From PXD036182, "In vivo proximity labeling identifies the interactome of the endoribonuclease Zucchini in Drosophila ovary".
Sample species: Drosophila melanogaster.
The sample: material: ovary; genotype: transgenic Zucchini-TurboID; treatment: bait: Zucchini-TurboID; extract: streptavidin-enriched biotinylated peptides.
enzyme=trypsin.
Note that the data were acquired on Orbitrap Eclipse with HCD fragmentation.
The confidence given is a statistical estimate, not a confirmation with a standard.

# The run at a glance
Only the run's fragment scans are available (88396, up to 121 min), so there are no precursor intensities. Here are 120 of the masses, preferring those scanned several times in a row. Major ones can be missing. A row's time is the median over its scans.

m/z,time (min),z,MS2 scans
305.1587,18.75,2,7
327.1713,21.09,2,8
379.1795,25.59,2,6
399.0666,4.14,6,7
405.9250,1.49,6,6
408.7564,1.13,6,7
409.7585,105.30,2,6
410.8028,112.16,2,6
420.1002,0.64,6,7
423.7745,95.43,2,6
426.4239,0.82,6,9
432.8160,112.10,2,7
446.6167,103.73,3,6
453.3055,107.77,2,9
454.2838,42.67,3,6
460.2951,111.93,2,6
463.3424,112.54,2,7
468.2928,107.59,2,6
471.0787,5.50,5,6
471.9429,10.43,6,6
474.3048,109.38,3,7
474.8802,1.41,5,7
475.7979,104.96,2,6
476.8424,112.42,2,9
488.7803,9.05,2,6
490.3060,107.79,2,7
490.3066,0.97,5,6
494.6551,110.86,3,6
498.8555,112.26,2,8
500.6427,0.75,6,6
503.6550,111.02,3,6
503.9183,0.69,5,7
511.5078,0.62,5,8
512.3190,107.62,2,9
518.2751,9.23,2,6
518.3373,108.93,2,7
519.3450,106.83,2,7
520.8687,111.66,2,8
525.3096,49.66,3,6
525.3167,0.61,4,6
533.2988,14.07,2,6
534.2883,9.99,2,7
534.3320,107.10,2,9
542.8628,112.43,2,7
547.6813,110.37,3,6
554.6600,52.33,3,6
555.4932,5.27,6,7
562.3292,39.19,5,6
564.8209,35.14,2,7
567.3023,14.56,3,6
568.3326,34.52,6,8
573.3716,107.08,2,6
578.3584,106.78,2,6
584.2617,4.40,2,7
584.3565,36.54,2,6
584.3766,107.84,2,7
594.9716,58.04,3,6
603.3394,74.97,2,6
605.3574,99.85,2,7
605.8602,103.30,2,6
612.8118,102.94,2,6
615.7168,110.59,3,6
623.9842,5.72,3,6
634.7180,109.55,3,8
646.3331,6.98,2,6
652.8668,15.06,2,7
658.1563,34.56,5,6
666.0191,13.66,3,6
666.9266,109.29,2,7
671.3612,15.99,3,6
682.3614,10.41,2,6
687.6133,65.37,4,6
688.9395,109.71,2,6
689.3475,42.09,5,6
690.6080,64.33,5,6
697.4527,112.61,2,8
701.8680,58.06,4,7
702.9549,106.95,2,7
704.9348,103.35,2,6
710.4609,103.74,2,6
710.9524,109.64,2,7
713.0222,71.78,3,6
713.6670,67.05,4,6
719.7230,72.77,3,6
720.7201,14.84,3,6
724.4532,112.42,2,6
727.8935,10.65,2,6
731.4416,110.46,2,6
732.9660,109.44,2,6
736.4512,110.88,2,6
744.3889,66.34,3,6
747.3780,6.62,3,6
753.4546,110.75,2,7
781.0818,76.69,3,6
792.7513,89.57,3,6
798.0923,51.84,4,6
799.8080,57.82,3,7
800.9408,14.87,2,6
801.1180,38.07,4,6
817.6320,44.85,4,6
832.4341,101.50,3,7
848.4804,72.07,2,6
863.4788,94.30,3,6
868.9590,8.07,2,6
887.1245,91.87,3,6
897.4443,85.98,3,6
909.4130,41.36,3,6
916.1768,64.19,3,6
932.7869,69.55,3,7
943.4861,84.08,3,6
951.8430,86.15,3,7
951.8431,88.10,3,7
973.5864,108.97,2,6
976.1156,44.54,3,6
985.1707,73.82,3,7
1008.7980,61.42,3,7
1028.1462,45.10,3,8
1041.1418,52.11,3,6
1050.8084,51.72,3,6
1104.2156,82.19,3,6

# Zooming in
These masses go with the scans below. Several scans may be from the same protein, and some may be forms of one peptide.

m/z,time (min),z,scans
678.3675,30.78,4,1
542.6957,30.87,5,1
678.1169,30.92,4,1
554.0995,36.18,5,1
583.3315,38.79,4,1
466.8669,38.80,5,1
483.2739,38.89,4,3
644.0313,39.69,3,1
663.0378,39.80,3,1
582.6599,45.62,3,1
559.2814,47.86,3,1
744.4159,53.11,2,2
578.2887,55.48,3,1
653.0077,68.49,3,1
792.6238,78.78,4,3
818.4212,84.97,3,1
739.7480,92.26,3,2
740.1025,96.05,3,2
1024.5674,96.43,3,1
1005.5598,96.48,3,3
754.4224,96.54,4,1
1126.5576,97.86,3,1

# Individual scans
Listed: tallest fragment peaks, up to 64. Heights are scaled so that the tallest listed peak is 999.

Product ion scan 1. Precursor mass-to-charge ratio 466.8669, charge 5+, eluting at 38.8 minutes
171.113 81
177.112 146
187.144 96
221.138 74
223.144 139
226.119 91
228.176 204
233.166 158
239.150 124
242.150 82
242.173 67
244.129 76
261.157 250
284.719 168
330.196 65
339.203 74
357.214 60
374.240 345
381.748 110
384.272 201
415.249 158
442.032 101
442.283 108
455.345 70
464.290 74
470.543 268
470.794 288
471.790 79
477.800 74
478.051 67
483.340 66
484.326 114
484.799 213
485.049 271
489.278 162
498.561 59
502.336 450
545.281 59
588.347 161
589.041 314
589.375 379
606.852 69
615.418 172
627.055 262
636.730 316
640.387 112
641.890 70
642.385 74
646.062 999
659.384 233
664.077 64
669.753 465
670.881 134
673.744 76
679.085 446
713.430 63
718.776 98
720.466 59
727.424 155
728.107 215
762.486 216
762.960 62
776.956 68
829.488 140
Peak labels: 659.38 = y6, 489.28 = y4, 588.35 = y5, 415.25 = y8^2+, 829.49 = y8, 471.79 = y9^2+, 330.20 = y6^2+, 545.28 = b9^2+
Best candidate: MLRGKTIEC(+57.02)VSLIGLAVGREK
Conf.: 90%
Lower-ranked matches: none in contention

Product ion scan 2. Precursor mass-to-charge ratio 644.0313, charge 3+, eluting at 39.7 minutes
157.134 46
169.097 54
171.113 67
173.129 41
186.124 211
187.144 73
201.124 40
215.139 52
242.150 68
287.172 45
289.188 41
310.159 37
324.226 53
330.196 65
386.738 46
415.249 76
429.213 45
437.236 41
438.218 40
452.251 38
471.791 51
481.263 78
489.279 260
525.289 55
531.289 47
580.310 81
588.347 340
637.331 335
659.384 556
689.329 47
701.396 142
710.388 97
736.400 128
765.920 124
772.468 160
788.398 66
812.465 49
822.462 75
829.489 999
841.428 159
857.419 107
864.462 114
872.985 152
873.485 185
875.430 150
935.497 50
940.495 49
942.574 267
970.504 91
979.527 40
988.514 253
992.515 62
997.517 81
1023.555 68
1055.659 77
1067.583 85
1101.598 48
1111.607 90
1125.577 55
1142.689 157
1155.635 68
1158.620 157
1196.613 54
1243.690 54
Against scan 1, the neutral mass is about 400.23 Da lighter. Recurring here: that scan's y4, y5, y6, y6^2+, y8, y8^2+ and y9^2+.
Peak labels: 829.49 = y8, 659.38 = y6, 588.35 = y5, 942.57 = y9, 489.28 = y4, 988.51 = b9, 186.12 = b2, 873.49 = y16^2+ isotope, 772.47 = y7, 1142.69 = y11, 1158.62 = b11, 872.99 = y16^2+, 875.43 = b8, 701.40 = y13^2+, 765.92 = y14^2+, 857.42 = b8-H2O, 970.50 = b9-H2O, 1055.66 = y10, 415.25 = y8^2+, 822.46 = y15^2+, 187.14 = internal TI-CO, 242.15 = internal GLA, 171.11 = internal IG, 788.40 = b7, 330.20 = y6^2+, 169.10 = b2-NH3, 215.14 = internal TI, 471.79 = y9^2+, 812.47 = y8-NH3, 1101.60 = b10, 689.33 = b6, 386.74 = y7^2+, 287.17 = b3, 429.21 = b8-H2O^2+, 173.13 = internal SL-CO, 201.12 = internal SL, 438.22 = b8^2+
Best candidate: GKTIEC(+57.02)VSLIGLAVGREK
Conf.: 99%
Lower-ranked matches: none in contention
Looks chimeric with: KAFSYLMVGAGAVGGAYAAK, charge 3, m/z 644.67; its peaks: 289.19 = y3, 452.25 = y4, 580.31 = y6, 637.33 = y7, 710.39 = b6, 736.40 = y8, 841.43 = b7, 864.46 = y10, 935.50 = y11, 940.50 = b8, 992.52 = y12, 997.52 = b9, 1125.58 = b11, 1196.61 = b12

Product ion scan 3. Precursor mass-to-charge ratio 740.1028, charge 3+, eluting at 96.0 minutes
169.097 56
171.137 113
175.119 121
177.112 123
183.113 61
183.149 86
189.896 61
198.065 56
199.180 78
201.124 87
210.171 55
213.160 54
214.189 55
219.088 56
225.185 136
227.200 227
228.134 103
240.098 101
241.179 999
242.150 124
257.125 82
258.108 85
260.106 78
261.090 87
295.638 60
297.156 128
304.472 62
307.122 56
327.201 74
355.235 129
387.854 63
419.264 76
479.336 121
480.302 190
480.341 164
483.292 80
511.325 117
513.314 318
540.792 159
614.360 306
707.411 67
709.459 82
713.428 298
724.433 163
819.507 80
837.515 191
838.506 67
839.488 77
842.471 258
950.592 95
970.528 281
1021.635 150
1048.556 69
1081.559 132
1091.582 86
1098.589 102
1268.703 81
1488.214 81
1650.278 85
Peak labels: 513.31 = y4, 614.36 = y5, 713.43 = y6, 970.53 = y8, 842.47 = y7, 837.52 = b7, 724.43 = b6, 540.79 = y9-H2O^2+, 1021.64 = b9, 1081.56 = y9-NH3, 355.24 = b3, 242.15 = b2, 175.12 = y1, 228.13 = internal VQ, 1098.59 = y9, 240.10 = internal QE-H2O, 950.59 = b8, 201.12 = internal VT, 258.11 = internal QE, 257.13 = internal QQ, 1268.70 = y11, 819.51 = b7-H2O, 483.29 = b4, 707.41 = b6-NH3, 183.11 = internal VT-H2O
Best candidate: QLLQQILLAVQQEVTPQLR
Conf.: 98%
Lower-ranked matches: none in contention

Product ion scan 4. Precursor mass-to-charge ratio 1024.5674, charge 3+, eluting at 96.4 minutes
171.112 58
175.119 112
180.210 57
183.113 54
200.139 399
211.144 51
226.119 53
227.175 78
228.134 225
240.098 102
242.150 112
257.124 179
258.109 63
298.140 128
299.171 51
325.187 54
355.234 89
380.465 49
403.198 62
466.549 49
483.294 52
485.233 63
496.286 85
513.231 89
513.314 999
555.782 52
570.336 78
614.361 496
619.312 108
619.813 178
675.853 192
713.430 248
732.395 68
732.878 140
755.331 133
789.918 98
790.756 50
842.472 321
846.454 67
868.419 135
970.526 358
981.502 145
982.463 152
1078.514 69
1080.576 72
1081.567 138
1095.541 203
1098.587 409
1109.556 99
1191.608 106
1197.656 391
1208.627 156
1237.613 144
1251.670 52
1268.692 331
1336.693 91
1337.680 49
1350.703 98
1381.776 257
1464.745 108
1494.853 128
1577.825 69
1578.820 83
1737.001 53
Peak labels: 513.31 = y4, 614.36 = y5, 1098.59 = y9, 200.14 = a2, 1197.66 = y10, 970.53 = y8, 1268.69 = y11, 842.47 = y7, 1381.78 = y12, 713.43 = y6, 228.13 = b2, 1095.54 = b10, 257.12 = internal QQ, 1208.63 = b11, 982.46 = b9, 1081.57 = y9-NH3, 298.14 = internal PAE, 1494.85 = y13, 175.12 = y1, 242.15 = internal QL, 1464.75 = b13, 1191.61 = b11-NH3, 240.10 = internal QE-H2O, 1336.69 = b12, 513.23 = internal PAESQ, 355.23 = internal QLL, 496.29 = y4-NH3, 1578.82 = b14 isotope, 227.18 = internal LL, 1080.58 = y9-H2O, 1577.83 = b14, 1078.51 = b10-NH3, 258.11 = internal QE, 485.23 = internal VQQE, 171.11 = internal AV, 325.19 = b3, 226.12 = internal PQ, 483.29 = internal QLLQ, 1251.67 = y11-NH3, 299.17 = y5-NH3^2+, 211.14 = internal LP
Best candidate: (+57.02)-GLPAESQNQLLQQILLAVQQEVTPQLR
Conf.: 50%
Lower-ranked matches: anything else - 50%

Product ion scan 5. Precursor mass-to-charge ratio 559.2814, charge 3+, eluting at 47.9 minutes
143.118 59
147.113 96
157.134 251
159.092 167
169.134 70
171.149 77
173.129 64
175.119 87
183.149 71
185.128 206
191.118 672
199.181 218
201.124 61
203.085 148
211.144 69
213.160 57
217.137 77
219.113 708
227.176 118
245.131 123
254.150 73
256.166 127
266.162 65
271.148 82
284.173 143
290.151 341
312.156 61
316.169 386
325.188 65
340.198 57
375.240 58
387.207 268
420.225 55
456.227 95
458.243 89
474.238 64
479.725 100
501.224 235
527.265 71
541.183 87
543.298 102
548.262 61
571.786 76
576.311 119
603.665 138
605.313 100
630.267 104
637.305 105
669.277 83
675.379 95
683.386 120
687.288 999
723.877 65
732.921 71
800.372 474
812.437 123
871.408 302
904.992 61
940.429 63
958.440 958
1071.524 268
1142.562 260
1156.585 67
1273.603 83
Peak labels: 687.29 = y6, 958.44 = y9, 219.11 = b2, 191.12 = a2, 800.37 = y7, 316.17 = internal ALM, 290.15 = b3, 871.41 = y8, 387.21 = internal AALM, 1071.52 = y10, 1142.56 = y11, 157.13 = internal AL-CO, 501.22 = y4, 185.13 = internal AL, 203.09 = internal MA, 284.17 = y2, 256.17 = internal AAL, 245.13 = internal LM, 637.31 = y12^2+, 630.27 = y5, 479.73 = y9^2+, 605.31 = b6, 147.11 = y1, 669.28 = y6-H2O, 1273.60 = y12, 217.14 = internal LM-CO, 571.79 = y11^2+, 527.27 = y10-H2O^2+, 266.16 = y2-H2O, 173.13 = internal IS-CO, 940.43 = y9-H2O, 201.12 = internal IS
Best candidate: FAALMAISAIGEGC(+57.02)HK
Conf.: 99%
Lower-ranked matches: none in contention

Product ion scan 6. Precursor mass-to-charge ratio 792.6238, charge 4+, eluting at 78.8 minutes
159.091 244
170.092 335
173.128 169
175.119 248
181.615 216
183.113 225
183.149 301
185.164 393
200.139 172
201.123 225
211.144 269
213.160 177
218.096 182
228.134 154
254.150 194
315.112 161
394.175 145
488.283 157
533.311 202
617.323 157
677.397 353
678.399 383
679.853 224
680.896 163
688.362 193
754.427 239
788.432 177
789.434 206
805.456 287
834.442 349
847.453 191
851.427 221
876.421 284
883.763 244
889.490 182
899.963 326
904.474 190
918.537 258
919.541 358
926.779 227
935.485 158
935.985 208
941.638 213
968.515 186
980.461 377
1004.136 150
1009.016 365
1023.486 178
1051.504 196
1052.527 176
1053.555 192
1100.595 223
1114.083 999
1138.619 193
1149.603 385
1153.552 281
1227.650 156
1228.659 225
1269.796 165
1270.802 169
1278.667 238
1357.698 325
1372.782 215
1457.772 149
Peak labels: 980.46 = y8, 175.12 = y1, 851.43 = y7, 1051.50 = y9, 688.36 = y6, 617.32 = y5, 488.28 = y4
Best candidate: ASAC(+57.02)EMLVC(+57.02)YARELKEGFAEYAEDVVR with an M+1 precursor
Conf.: 90%
Lower-ranked matches: none in contention

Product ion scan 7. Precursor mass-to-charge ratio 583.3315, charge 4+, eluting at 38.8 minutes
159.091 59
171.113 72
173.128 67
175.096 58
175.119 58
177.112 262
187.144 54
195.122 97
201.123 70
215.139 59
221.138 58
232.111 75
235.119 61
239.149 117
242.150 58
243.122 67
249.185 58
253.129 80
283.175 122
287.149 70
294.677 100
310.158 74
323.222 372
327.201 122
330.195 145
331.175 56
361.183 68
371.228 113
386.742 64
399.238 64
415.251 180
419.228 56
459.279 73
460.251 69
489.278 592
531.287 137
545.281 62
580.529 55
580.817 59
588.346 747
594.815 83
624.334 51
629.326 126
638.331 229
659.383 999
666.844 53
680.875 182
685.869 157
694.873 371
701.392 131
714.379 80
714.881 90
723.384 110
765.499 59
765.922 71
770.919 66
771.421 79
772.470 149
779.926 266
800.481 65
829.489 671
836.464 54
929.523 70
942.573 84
Same neutral mass as scan 1, at another charge and at about the same time. The peaks in common include scan 1's b9^2+, y4, y5, y6, y6^2+, y8 and y8^2+.
Peak labels: 659.38 = y6, 588.35 = y5, 829.49 = y8, 489.28 = y4, 694.87 = b12^2+, 779.93 = b14^2+, 638.33 = b11^2+, 415.25 = y8^2+, 685.87 = b12-H2O^2+, 772.47 = y7, 330.20 = y6^2+, 701.39 = y13^2+, 629.33 = b11-H2O^2+, 371.23 = internal SLIG, 294.68 = y5^2+, 942.57 = y9, 594.82 = b10^2+, 771.42 = b14-H2O^2+ isotope, 171.11 = internal IG, 765.92 = y14^2+, 201.12 = b3^2+, 929.52 = b8, 770.92 = b14-H2O^2+, 800.48 = b7, 545.28 = b9^2+, 215.14 = internal TI, 242.15 = internal GLA, 187.14 = internal TI-CO, 836.46 = b15^2+
Best candidate: MLRGKTIEC(+57.02)VSLIGLAVGREK
Conf.: 99%
Lower-ranked matches: none in contention

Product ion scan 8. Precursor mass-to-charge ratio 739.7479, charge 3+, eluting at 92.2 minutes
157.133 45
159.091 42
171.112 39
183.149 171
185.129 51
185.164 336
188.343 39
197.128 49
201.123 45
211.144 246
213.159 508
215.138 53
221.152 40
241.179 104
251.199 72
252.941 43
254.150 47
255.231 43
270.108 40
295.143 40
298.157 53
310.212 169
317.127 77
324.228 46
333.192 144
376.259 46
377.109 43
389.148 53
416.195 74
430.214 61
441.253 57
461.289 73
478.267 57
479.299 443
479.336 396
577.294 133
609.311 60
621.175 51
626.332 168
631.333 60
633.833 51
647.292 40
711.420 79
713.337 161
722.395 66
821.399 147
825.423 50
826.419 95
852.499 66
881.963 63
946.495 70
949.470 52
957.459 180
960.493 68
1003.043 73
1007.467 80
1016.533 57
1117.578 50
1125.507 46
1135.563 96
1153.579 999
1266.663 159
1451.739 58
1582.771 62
Peak labels: 1153.58 = y10, 213.16 = b2, 185.16 = a2, 211.14 = internal LP, 957.46 = y8, 183.15 = internal LP-CO, 310.21 = internal VLP, 626.33 = internal PLVMNA, 713.34 = y6, 1266.66 = y11, 333.19 = y2, 577.29 = y10^2+, 1135.56 = y10-H2O, 826.42 = y7, 317.13 = internal MNA, 416.20 = internal VMNA, 1003.04 = y18^2+, 946.50 = y17^2+, 1582.77 = y14, 430.21 = internal MNAL, 631.33 = y17^3+, 1451.74 = y13, 441.25 = internal PLVM, 633.83 = y11^2+, 185.13 = internal AL, 197.13 = internal PV, 324.23 = internal LPL, 157.13 = internal AL-CO, 159.09 = imm. W, 171.11 = internal LG
Best candidate: IVLPLVMNALPVMLGHADWK
Conf.: 99%
Lower-ranked matches: none in contention

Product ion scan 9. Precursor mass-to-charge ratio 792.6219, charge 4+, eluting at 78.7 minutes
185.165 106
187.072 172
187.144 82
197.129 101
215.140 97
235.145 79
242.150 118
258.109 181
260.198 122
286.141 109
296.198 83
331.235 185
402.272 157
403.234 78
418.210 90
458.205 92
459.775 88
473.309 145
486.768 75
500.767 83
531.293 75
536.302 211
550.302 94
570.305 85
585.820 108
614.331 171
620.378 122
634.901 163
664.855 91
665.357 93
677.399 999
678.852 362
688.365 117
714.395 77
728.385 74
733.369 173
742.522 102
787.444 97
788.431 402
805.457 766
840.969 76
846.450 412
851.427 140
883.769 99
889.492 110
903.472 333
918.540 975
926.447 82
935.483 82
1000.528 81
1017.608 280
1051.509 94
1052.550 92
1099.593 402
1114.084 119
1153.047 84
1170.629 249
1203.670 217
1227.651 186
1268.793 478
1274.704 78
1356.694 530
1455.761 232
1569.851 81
Peak labels: 851.43 = y7, 688.37 = y6, 1051.51 = y9, 1153.05 = y19^2+, 926.45 = y23^3+
Best candidate: ASAC(+57.02)EMLVC(+57.02)YARELKEGFAEYAEDVVR with an M+1 precursor
Conf.: 60%
Lower-ranked matches: anything else - 40%

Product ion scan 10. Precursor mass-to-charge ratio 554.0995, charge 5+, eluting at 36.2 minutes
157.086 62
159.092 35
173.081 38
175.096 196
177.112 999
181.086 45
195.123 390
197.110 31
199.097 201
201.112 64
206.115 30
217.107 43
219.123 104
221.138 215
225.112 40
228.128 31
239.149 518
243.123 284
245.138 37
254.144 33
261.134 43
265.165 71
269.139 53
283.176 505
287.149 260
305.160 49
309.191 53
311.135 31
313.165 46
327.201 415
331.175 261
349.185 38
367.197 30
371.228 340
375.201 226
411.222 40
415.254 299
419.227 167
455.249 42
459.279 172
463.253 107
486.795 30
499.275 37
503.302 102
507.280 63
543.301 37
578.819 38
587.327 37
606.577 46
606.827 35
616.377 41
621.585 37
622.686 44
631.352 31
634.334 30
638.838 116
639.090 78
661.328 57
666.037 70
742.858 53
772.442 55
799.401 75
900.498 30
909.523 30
Peak labels: 799.40 = y13^2+, 661.33 = y11^2+, 742.86 = y12^2+, 909.52 = b9
Best candidate: (+57.02)-VQAVRAVGAFILYHDKENETAIHK
Conf.: 30%
Lower-ranked matches: anything else - 70%

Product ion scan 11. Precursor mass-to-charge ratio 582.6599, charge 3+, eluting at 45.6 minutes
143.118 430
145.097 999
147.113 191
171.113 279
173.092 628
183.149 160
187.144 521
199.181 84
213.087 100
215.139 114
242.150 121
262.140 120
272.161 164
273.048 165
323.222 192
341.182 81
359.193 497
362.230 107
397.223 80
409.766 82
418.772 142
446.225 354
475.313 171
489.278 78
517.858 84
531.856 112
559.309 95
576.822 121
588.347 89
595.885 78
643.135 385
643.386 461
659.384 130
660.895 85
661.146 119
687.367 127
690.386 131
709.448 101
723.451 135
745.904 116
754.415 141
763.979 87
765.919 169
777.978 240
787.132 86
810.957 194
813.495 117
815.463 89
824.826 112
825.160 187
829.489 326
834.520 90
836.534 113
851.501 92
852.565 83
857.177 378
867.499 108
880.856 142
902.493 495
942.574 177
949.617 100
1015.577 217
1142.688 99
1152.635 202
Peak labels: 187.14 = a2, 829.49 = y8, 147.11 = y1, 942.57 = y9, 765.92 = y14^2+, 659.38 = y6, 215.14 = b2, 1142.69 = y11, 588.35 = y5, 489.28 = y4
Best candidate: TIEC(+57.02)VSLIGLAVGREK with an M+1 precursor
Conf.: 95%
Lower-ranked matches: none in contention

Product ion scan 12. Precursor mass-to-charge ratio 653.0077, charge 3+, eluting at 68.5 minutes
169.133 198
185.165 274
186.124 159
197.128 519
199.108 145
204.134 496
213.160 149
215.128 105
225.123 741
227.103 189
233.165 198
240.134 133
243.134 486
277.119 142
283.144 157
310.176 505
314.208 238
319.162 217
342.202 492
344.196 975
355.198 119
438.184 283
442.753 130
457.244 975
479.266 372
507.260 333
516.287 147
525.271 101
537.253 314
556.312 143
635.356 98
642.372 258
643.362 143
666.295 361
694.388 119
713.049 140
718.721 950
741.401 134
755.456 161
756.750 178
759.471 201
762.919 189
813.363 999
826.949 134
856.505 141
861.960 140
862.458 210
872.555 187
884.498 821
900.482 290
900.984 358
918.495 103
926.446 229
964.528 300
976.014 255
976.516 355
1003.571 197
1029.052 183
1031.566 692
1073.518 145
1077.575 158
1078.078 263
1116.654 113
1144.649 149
Peak labels: 813.36 = y6, 884.50 = b7, 1031.57 = b8, 666.30 = y5, 537.25 = y4, 438.18 = y3, 642.37 = b5, 926.45 = y7, 233.17 = a2, 1003.57 = a8, 755.46 = b6, 1144.65 = b9, 516.29 = b8^2+, 1073.52 = y8, 856.51 = a7, 442.75 = b7^2+, 1116.65 = a9
Best candidate: FLRPQLEFIFEVC(+57.02)MK
Conf.: 99%
Lower-ranked matches: none in contention

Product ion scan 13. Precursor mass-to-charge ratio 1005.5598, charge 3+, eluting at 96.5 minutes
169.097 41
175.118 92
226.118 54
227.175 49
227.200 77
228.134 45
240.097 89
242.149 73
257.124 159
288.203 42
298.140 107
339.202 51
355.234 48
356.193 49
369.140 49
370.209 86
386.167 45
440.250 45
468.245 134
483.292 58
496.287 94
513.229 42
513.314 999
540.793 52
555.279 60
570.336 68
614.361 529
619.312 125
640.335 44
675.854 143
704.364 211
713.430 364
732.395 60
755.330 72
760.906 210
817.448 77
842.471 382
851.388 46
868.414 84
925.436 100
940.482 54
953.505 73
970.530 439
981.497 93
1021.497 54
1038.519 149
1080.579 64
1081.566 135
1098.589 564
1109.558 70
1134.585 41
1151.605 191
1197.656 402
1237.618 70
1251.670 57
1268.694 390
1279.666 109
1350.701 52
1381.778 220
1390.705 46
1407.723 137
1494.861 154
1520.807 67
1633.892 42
Compared with scan 3, the neutral mass is about 796.37 Da heavier. Recurring here: that scan's y1, y4, y5, y6, y7, y8, y9 and y11. Moved by the same mass: that scan's b2 to 1038.52 (b10 here), b3 to 1151.61 (b11 here), b4 to 1279.67 (b12 here), b6 to 1520.81 (b14 here), b7 to 1633.89 (b15 here).
Peak labels: 513.31 = y4, 1098.59 = y9, 614.36 = y5, 970.53 = y8, 1197.66 = y10, 1268.69 = y11, 842.47 = y7, 713.43 = y6, 1381.78 = y12, 1151.61 = b11, 257.12 = internal QQ, 1494.86 = y13, 1038.52 = b10, 1407.72 = b13, 1081.57 = y9-NH3, 468.25 = b5, 1279.67 = b12, 298.14 = internal PAE, 925.44 = b9, 496.29 = y4-NH3, 175.12 = y1, 370.21 = internal LQQ, 242.15 = internal QL, 953.51 = y8-NH3, 1520.81 = b14, 1080.58 = y9-H2O, 555.28 = b6, 483.29 = internal QLLQ, 1251.67 = y11-NH3, 226.12 = internal PQ, 1021.50 = b10-NH3, 540.79 = y9-H2O^2+, 339.20 = b4, 356.19 = internal NQL, 227.18 = internal LL, 355.23 = internal QLL, 1390.71 = b13-NH3, 228.13 = internal VQ, 440.25 = a5, 386.17 = internal QQE, 513.23 = internal PAESQ, 1633.89 = b15, 288.20 = y2, 1134.59 = b11-NH3, 169.10 = internal PA
Best candidate: GLPAESQNQLLQQILLAVQQEVTPQLR
Conf.: 99%
Lower-ranked matches: none in contention

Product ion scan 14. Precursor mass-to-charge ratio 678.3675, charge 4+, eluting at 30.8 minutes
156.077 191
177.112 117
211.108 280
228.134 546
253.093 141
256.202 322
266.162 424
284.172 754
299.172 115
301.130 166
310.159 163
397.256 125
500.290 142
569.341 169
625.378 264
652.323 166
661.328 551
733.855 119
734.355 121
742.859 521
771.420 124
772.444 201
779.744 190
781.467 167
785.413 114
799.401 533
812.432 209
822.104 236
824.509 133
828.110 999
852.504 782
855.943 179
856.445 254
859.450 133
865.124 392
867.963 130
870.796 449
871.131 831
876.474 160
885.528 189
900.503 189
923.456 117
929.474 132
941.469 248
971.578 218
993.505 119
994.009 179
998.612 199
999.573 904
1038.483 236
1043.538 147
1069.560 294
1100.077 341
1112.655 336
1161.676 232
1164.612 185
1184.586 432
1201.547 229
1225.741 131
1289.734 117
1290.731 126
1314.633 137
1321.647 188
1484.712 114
Peak labels: 828.11 = y22^3+, 999.57 = b10, 871.13 = y23^3+ isotope, 852.50 = b9, 284.17 = y2, 661.33 = y11^2+, 228.13 = b2, 799.40 = y13^2+, 742.86 = y12^2+, 870.80 = y23^3+, 1184.59 = y10, 266.16 = y2-H2O, 1112.66 = b11, 1069.56 = y9, 211.11 = b2-NH3, 625.38 = b6, 856.45 = y14^2+ isotope, 941.47 = y8, 971.58 = a10, 812.43 = y7, 1321.65 = y11, 994.01 = y17^2+ isotope, 855.94 = y14^2+, 569.34 = y5, 781.47 = b8, 652.32 = y11-H2O^2+, 301.13 = internal YH, 876.47 = b16-NH3^2+, 500.29 = b10^2+, 253.09 = internal HD, 824.51 = a9, 929.47 = y15^2+, 1225.74 = b12, 397.26 = y3, 734.36 = y12-H2O^2+ isotope, 733.86 = y12-H2O^2+, 993.51 = y17^2+, 923.46 = y8-H2O, 299.17 = b3, 1484.71 = y12
Best candidate: VQAVRAVGAFILYHDKENETAIHK with an M+1 precursor
Conf.: 99%
Lower-ranked matches: none in contention

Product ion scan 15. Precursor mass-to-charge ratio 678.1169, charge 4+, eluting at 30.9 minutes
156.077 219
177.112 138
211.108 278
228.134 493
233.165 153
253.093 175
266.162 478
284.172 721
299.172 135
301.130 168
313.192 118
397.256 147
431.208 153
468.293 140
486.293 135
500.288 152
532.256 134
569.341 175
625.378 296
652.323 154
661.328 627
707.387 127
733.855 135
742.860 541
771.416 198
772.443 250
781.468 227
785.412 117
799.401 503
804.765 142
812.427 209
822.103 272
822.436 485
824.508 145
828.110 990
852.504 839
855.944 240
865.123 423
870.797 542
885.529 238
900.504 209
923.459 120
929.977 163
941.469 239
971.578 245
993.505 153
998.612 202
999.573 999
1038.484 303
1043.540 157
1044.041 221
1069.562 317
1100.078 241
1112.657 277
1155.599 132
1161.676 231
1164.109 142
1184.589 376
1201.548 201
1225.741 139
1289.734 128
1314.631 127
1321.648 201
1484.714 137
Peak labels: 999.57 = b10, 828.11 = y22^3+, 852.50 = b9, 284.17 = y2, 661.33 = y11^2+, 870.80 = y23^3+, 742.86 = y12^2+, 799.40 = y13^2+, 228.13 = b2, 266.16 = y2-H2O, 1184.59 = y10, 1069.56 = y9, 625.38 = b6, 211.11 = b2-NH3, 1112.66 = b11, 971.58 = a10, 855.94 = y14^2+, 941.47 = y8, 781.47 = b8, 812.43 = y7, 1321.65 = y11, 771.42 = y20^3+, 253.09 = internal HD, 569.34 = y5, 301.13 = internal YH, 652.32 = y11-H2O^2+, 993.51 = y17^2+, 500.29 = b10^2+, 397.26 = y3, 824.51 = a9, 468.29 = y4, 1225.74 = b12, 1484.71 = y12, 299.17 = b3, 733.86 = y12-H2O^2+, 923.46 = y8-H2O, 313.19 = b6^2+
Best candidate: VQAVRAVGAFILYHDKENETAIHK
Conf.: 99%
Lower-ranked matches: none in contention

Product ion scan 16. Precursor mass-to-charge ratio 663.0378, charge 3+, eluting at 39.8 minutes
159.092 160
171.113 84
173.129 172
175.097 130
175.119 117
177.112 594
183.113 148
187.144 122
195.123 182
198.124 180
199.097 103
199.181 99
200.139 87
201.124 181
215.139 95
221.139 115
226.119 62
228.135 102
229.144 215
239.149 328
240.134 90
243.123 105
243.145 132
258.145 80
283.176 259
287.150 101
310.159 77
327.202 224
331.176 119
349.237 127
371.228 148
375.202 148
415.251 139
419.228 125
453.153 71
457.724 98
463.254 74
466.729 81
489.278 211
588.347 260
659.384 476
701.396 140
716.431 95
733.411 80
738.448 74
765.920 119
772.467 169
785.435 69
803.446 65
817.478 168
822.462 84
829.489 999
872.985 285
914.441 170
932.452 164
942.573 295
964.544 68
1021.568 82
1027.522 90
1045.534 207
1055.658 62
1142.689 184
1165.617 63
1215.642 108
Peak labels: 829.49 = y8, 659.38 = y6, 942.57 = y9, 872.99 = y16^2+, 588.35 = y5, 229.14 = b4^2+, 489.28 = y4, 1045.53 = b9, 1142.69 = y11, 201.12 = internal SL, 173.13 = internal SL-CO, 914.44 = b8-H2O, 772.47 = y7, 932.45 = b8, 183.11 = internal SL-H2O, 371.23 = internal SLIG, 701.40 = y13^2+, 415.25 = y8^2+, 243.15 = b2, 187.14 = internal TI-CO, 765.92 = y14^2+, 1215.64 = b11, 228.14 = internal AVG, 457.72 = b8-H2O^2+, 215.14 = internal TI, 1027.52 = b9-H2O, 822.46 = y15^2+, 171.11 = internal IG, 466.73 = b8^2+, 258.15 = y2-H2O, 1055.66 = y10, 226.12 = b2-NH3
Best candidate: (+57.02)-GKTIEC(+57.02)VSLIGLAVGREK
Conf.: 50%
Lower-ranked matches: GK(+57.02)TIEC(+57.02)VSLIGLAVGREK - 20%; anything else - 30%

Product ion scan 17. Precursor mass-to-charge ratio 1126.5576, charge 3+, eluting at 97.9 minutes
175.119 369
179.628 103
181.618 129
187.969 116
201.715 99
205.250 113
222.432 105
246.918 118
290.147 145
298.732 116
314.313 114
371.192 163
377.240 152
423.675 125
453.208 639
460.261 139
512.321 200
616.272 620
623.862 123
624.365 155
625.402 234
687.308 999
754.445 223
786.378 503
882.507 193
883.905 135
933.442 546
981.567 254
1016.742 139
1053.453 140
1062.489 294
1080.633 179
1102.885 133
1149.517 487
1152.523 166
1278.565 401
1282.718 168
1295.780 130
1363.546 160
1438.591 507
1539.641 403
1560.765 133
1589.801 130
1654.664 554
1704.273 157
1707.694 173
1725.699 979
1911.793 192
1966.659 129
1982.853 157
Peak labels: 687.31 = y5, 1725.70 = y14, 453.21 = y3, 616.27 = y4, 1654.66 = y13, 933.44 = y7, 1438.59 = y11, 786.38 = y6, 1149.52 = y9, 1539.64 = y12, 1278.57 = y10, 175.12 = y1, 1062.49 = y8, 981.57 = b9, 625.40 = b6, 754.45 = b7, 512.32 = b5, 882.51 = b8, 1911.79 = y16, 1080.63 = b10, 1707.69 = y14-H2O, 1282.72 = b12, 371.19 = internal LEQ, 1982.85 = y17, 290.15 = y2
Best candidate: GNKLVLEQVVTTIASVADTC(+57.02)ESEFVAYYDR
Conf.: 99%
Lower-ranked matches: none in contention

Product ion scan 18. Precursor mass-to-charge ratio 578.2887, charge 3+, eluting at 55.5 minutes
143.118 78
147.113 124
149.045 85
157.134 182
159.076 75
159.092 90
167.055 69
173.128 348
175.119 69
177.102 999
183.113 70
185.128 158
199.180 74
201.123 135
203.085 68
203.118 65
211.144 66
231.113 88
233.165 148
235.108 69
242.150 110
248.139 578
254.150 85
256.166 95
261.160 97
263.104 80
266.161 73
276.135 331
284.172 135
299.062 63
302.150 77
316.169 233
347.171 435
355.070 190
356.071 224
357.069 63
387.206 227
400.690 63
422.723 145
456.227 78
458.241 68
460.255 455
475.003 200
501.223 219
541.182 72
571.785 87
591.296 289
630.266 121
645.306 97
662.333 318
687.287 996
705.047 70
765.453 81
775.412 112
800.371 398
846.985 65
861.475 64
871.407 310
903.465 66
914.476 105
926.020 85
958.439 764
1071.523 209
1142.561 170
Against scan 5, the neutral mass is about 57.02 Da heavier. The peaks in common include scan 5's y5, y6, y7, y8, y9, y10, y11 and y11^2+. Shifted by that mass: that scan's b2 to 276.14, b3 to 347.17, b6 to 662.33.
Peak labels: 177.10 = a1, 687.29 = y6, 958.44 = y9, 248.14 = a2, 460.26 = b4, 347.17 = b3, 800.37 = y7, 173.13 = internal IS-CO, 276.14 = b2, 662.33 = b6, 871.41 = y8, 591.30 = b5, 316.17 = internal ALM, 387.21 = internal AALM, 501.22 = y4, 1071.52 = y10, 157.13 = internal AL-CO, 1142.56 = y11, 185.13 = internal AL, 201.12 = internal IS, 284.17 = y2, 147.11 = y1, 630.27 = y5, 775.41 = b7, 242.15 = internal AIG, 256.17 = internal AAL, 571.79 = y11^2+, 159.08 = internal SA, 266.16 = y2-H2O, 183.11 = internal IS-H2O, 203.09 = internal MA, 400.69 = y7^2+
Best candidate: (+57.02)-FAALMAISAIGEGC(+57.02)HK
Conf.: 75%
Lower-ranked matches: anything else - 25%

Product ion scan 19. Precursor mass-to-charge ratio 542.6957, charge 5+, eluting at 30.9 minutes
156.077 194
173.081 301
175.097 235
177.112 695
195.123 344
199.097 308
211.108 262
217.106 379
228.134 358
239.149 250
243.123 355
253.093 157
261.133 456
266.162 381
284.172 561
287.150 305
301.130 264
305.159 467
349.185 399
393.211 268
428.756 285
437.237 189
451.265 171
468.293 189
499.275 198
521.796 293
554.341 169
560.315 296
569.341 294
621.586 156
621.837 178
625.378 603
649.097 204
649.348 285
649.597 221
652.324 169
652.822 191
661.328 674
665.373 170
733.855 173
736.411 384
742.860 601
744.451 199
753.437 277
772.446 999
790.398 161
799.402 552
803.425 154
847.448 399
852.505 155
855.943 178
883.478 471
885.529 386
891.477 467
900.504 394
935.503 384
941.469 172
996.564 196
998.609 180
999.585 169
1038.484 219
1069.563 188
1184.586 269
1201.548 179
Same neutral mass as scan 15, in a different charge state and at about the same time. Shared peaks include that scan's y5, y8, y9, y10, y11^2+, y12^2+, y13^2+ and y14^2+.
Peak labels: 661.33 = y11^2+, 625.38 = b6, 742.86 = y12^2+, 284.17 = y2, 799.40 = y13^2+, 266.16 = y2-H2O, 228.13 = b2, 569.34 = y5, 1184.59 = y10, 211.11 = b2-NH3, 652.82 = y11-H2O^2+ isotope, 468.29 = y4, 1069.56 = y9, 855.94 = y14^2+, 733.86 = y12-H2O^2+, 941.47 = y8, 451.27 = y4-NH3, 652.32 = y11-H2O^2+, 554.34 = b5, 790.40 = y13-H2O^2+, 852.51 = b9
Best candidate: VQAVRAVGAFILYHDKENETAIHK
Conf.: 99%
Lower-ranked matches: none in contention

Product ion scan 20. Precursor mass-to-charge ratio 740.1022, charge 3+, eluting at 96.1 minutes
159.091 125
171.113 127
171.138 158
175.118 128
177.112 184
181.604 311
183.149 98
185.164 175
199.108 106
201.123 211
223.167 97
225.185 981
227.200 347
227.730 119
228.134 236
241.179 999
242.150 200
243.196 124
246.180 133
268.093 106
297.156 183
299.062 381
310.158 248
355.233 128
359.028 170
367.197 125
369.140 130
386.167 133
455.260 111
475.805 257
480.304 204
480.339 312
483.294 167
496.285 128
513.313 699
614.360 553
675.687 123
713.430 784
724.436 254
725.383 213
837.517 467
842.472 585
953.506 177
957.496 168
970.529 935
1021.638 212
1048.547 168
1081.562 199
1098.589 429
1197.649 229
Same precursor as scan 3 and at about the same time. The peaks in common include scan 3's b9, y1, y4, y5, y6, y7, y8 and y9.
Peak labels: 970.53 = y8, 713.43 = y6, 513.31 = y4, 842.47 = y7, 614.36 = y5, 837.52 = b7, 1098.59 = y9, 724.44 = b6, 228.13 = internal VQ, 1197.65 = y10, 1021.64 = b9, 201.12 = internal VT, 242.15 = b2, 1081.56 = y9-NH3, 953.51 = y8-NH3, 483.29 = b4, 386.17 = internal QQE, 355.23 = b3, 175.12 = y1, 496.29 = y4-NH3, 171.11 = internal AV, 199.11 = internal TP
Best candidate: QLLQQILLAVQQEVTPQLR
Conf.: 98%
Lower-ranked matches: none in contention

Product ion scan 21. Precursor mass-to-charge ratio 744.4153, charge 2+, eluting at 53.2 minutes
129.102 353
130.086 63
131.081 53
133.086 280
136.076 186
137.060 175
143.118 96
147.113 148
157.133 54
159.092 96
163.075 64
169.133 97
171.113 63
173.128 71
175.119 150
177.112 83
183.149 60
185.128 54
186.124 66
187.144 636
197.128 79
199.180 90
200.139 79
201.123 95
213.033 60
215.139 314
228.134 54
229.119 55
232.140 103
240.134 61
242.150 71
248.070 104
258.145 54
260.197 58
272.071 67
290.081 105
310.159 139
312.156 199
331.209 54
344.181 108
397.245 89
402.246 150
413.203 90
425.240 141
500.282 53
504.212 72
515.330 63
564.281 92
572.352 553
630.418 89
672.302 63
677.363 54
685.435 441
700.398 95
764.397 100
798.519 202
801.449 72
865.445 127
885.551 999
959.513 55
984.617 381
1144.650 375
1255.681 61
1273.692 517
Peak labels: 885.55 = y9, 187.14 = a2, 572.35 = y6, 1273.69 = y12, 685.44 = y7, 984.62 = y10, 1144.65 = y11, 215.14 = b2, 798.52 = y8, 175.12 = y1, 402.25 = y4, 344.18 = b3, 290.08 = internal EC(+57.02), 232.14 = y2, 143.12 = internal IG-CO, 201.12 = internal SL, 197.13 = b2-H2O, 504.21 = b4, 242.15 = internal GLA, 173.13 = internal SL-CO, 272.07 = internal EC(+57.02)-H2O, 515.33 = y5, 672.30 = b6-H2O, 171.11 = internal IG, 1255.68 = y12-H2O, 157.13 = internal LA-CO, 331.21 = y3, 228.13 = internal AVG, 185.13 = internal LA
Best candidate: TIEC(+57.02)VSLIGLAVGR
Conf.: 99%
Lower-ranked matches: none in contention

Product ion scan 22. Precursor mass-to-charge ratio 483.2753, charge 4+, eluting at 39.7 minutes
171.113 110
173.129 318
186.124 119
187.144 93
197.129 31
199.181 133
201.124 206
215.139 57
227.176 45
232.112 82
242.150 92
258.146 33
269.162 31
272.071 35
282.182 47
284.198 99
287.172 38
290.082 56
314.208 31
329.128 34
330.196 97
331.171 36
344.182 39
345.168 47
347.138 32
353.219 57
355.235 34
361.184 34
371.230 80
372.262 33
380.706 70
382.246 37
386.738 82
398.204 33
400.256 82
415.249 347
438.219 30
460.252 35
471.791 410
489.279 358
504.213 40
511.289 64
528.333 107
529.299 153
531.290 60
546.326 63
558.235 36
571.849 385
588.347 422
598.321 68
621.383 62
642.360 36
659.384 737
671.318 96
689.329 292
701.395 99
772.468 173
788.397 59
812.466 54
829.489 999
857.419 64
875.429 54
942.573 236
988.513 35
The same neutral mass as scan 2, in a different charge state and at about the same time. The peaks in common include scan 2's y6^2+, y7, y7^2+, y8, y8^2+, y9, y9^2+ and y13^2+.
Peak labels: 829.49 = y8, 659.38 = y6, 588.35 = y5, 471.79 = y9^2+, 571.85 = y11^2+, 489.28 = y4, 415.25 = y8^2+, 173.13 = internal SL-CO, 689.33 = b6, 942.57 = y9, 201.12 = internal SL, 772.47 = y7, 529.30 = b5, 199.18 = internal LI-CO, 186.12 = b2, 171.11 = internal IG, 528.33 = y10^2+, 284.20 = internal LIG, 701.40 = y13^2+, 330.20 = y6^2+, 671.32 = b6-H2O, 187.14 = internal TI-CO, 242.15 = internal GLA, 386.74 = y7^2+, 400.26 = b4, 371.23 = internal SLIG, 857.42 = b8-H2O, 511.29 = b5-H2O, 621.38 = y12^2+, 788.40 = b7, 215.14 = internal TI, 290.08 = internal EC(+57.02), 812.47 = y8-NH3, 875.43 = b8, 345.17 = b6^2+, 227.18 = internal LI, 504.21 = internal TIEC(+57.02), 344.18 = internal TIE, 287.17 = b3, 382.25 = b4-H2O, 642.36 = y6-NH3, 988.51 = b9, 272.07 = internal EC(+57.02)-H2O, 355.24 = internal IGLA, 329.13 = internal C(+57.02)VS-H2O, 258.15 = y2-H2O, 372.26 = a4, 347.14 = internal C(+57.02)VS, 314.21 = internal SLI, 197.13 = internal TI-H2O, 269.16 = b3-H2O, 438.22 = b8^2+
Best candidate: GKTIEC(+57.02)VSLIGLAVGREK
Conf.: 99%
Lower-ranked matches: none in contention

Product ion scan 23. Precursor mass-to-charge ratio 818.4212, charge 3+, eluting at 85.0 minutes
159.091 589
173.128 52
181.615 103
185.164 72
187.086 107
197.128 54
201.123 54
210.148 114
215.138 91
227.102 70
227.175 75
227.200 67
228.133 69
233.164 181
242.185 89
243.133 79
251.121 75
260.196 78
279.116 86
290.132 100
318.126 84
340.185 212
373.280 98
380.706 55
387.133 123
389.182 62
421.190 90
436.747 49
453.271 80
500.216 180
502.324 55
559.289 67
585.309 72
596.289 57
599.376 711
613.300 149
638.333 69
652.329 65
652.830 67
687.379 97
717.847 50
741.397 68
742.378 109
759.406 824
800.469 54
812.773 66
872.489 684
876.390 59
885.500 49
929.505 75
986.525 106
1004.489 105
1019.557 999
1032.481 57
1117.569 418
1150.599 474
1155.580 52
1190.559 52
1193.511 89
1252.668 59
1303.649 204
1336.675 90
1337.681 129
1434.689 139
Peak labels: 1019.56 = y8, 759.41 = y6, 599.38 = y5, 872.49 = y7, 159.09 = imm. W, 1150.60 = y9, 1117.57 = b10, 340.19 = internal PEL, 1303.65 = b11, 500.22 = internal IC(+57.02)PE, 1434.69 = b12, 1337.68 = y10 isotope, 387.13 = internal C(+57.02)PE, 742.38 = y6-NH3, 986.53 = b9, 290.13 = internal MW-CO, 373.28 = y3, 687.38 = b6, 215.14 = internal LE-CO, 421.19 = internal FIC(+57.02), 1336.68 = y10, 242.19 = b2, 279.12 = internal MF, 318.13 = internal MW, 453.27 = internal PELL, 243.13 = internal LE, 260.20 = y2, 227.18 = internal LL, 929.51 = b8, 251.12 = internal MF-CO, 227.10 = internal PE, 741.40 = y6-H2O, 652.83 = b11^2+ isotope, 559.29 = b10^2+, 652.33 = b11^2+, 389.18 = internal PQY, 1032.48 = b17-NH3^2+, 502.32 = y4, 800.47 = b7, 717.85 = b12^2+, 436.75 = y7^2+
Best candidate: IKGPQYLEGMWMFIC(+57.02)PELLK
Conf.: 99%
Lower-ranked matches: none in contention

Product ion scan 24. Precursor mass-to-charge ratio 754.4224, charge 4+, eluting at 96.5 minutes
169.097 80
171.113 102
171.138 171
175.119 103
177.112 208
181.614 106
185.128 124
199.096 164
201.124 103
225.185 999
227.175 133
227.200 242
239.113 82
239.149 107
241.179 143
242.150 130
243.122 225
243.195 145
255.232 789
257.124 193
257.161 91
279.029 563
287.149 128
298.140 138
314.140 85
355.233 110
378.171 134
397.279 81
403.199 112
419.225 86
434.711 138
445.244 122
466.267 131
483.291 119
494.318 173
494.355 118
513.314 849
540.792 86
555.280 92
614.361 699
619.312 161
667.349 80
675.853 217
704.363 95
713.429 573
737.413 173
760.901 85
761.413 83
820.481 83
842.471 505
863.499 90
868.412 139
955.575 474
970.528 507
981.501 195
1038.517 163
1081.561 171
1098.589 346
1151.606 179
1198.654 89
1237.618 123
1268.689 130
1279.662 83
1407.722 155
Same neutral mass as scan 13, in a different charge state and at about the same time. Shared peaks include scan 13's y1, y4, y5, y6, y7, y8, y9 and y11.
Peak labels: 513.31 = y4, 614.36 = y5, 713.43 = y6, 970.53 = y8, 842.47 = y7, 1098.59 = y9, 1151.61 = b11, 1081.56 = y9-NH3, 1038.52 = b10, 1407.72 = b13, 298.14 = internal PAE, 1268.69 = y11, 483.29 = internal QLLQ, 355.23 = internal QLL, 175.12 = y1, 171.11 = b2, 555.28 = b6, 257.16 = y4^2+, 540.79 = y9-H2O^2+, 1279.66 = b12, 397.28 = internal LLAV
Best candidate: GLPAESQNQLLQQILLAVQQEVTPQLR
Conf.: 99%
Lower-ranked matches: none in contention

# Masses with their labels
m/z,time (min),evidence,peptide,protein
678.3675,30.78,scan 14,VQAVRAVGAFILYHDKENETAIHK with an M+1 precursor,Karybeta3
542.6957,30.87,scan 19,VQAVRAVGAFILYHDKENETAIHK,Karybeta3
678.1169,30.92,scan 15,VQAVRAVGAFILYHDKENETAIHK,Karybeta3
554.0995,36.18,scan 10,(+57.02)-VQAVRAVGAFILYHDKENETAIHK (only a guess),"Karybeta3, if the peptide is right"
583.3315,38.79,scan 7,MLRGKTIEC(+57.02)VSLIGLAVGREK,Karybeta3
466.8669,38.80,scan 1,MLRGKTIEC(+57.02)VSLIGLAVGREK,Karybeta3
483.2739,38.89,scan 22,GKTIEC(+57.02)VSLIGLAVGREK,Karybeta3
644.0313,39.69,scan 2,GKTIEC(+57.02)VSLIGLAVGREK,Karybeta3
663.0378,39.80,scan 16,(+57.02)-GKTIEC(+57.02)VSLIGLAVGREK (only a guess),"Karybeta3, if the peptide is right"
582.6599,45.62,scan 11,TIEC(+57.02)VSLIGLAVGREK with an M+1 precursor,Karybeta3
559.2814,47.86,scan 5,FAALMAISAIGEGC(+57.02)HK,Karybeta3
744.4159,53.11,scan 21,TIEC(+57.02)VSLIGLAVGR,Karybeta3
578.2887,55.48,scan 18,(+57.02)-FAALMAISAIGEGC(+57.02)HK (uncertain),"Karybeta3, if the peptide is right"
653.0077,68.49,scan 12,FLRPQLEFIFEVC(+57.02)MK,Karybeta3
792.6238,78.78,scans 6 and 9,ASAC(+57.02)EMLVC(+57.02)YARELKEGFAEYAEDVVR with an M+1 precursor,Karybeta3
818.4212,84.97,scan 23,IKGPQYLEGMWMFIC(+57.02)PELLK,Karybeta3
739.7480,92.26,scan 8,IVLPLVMNALPVMLGHADWK,Karybeta3
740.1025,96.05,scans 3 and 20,QLLQQILLAVQQEVTPQLR,Karybeta3
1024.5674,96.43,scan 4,(+57.02)-GLPAESQNQLLQQILLAVQQEVTPQLR (only a guess),"Karybeta3, if the peptide is right"
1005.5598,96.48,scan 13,GLPAESQNQLLQQILLAVQQEVTPQLR,Karybeta3
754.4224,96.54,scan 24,GLPAESQNQLLQQILLAVQQEVTPQLR,Karybeta3
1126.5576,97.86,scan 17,GNKLVLEQVVTTIASVADTC(+57.02)ESEFVAYYDR,Karybeta3

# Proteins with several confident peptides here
- Scans 1, 2, 3, 5, 6, 7, 8, 11, 12, 13, 14, 15, 17, 19, 20, 21, 22, 23 and 24: 13 peptides of FI07923p (Karybeta3, Q9VN44). These scans cover residues 77-103, 188-211, 250-264, 355-374, 377-392, 505-534, 553-573, 680-706 and 737-756 of its 1105 residues. Scans 4, 9, 10, 16 and 18 may belong here too.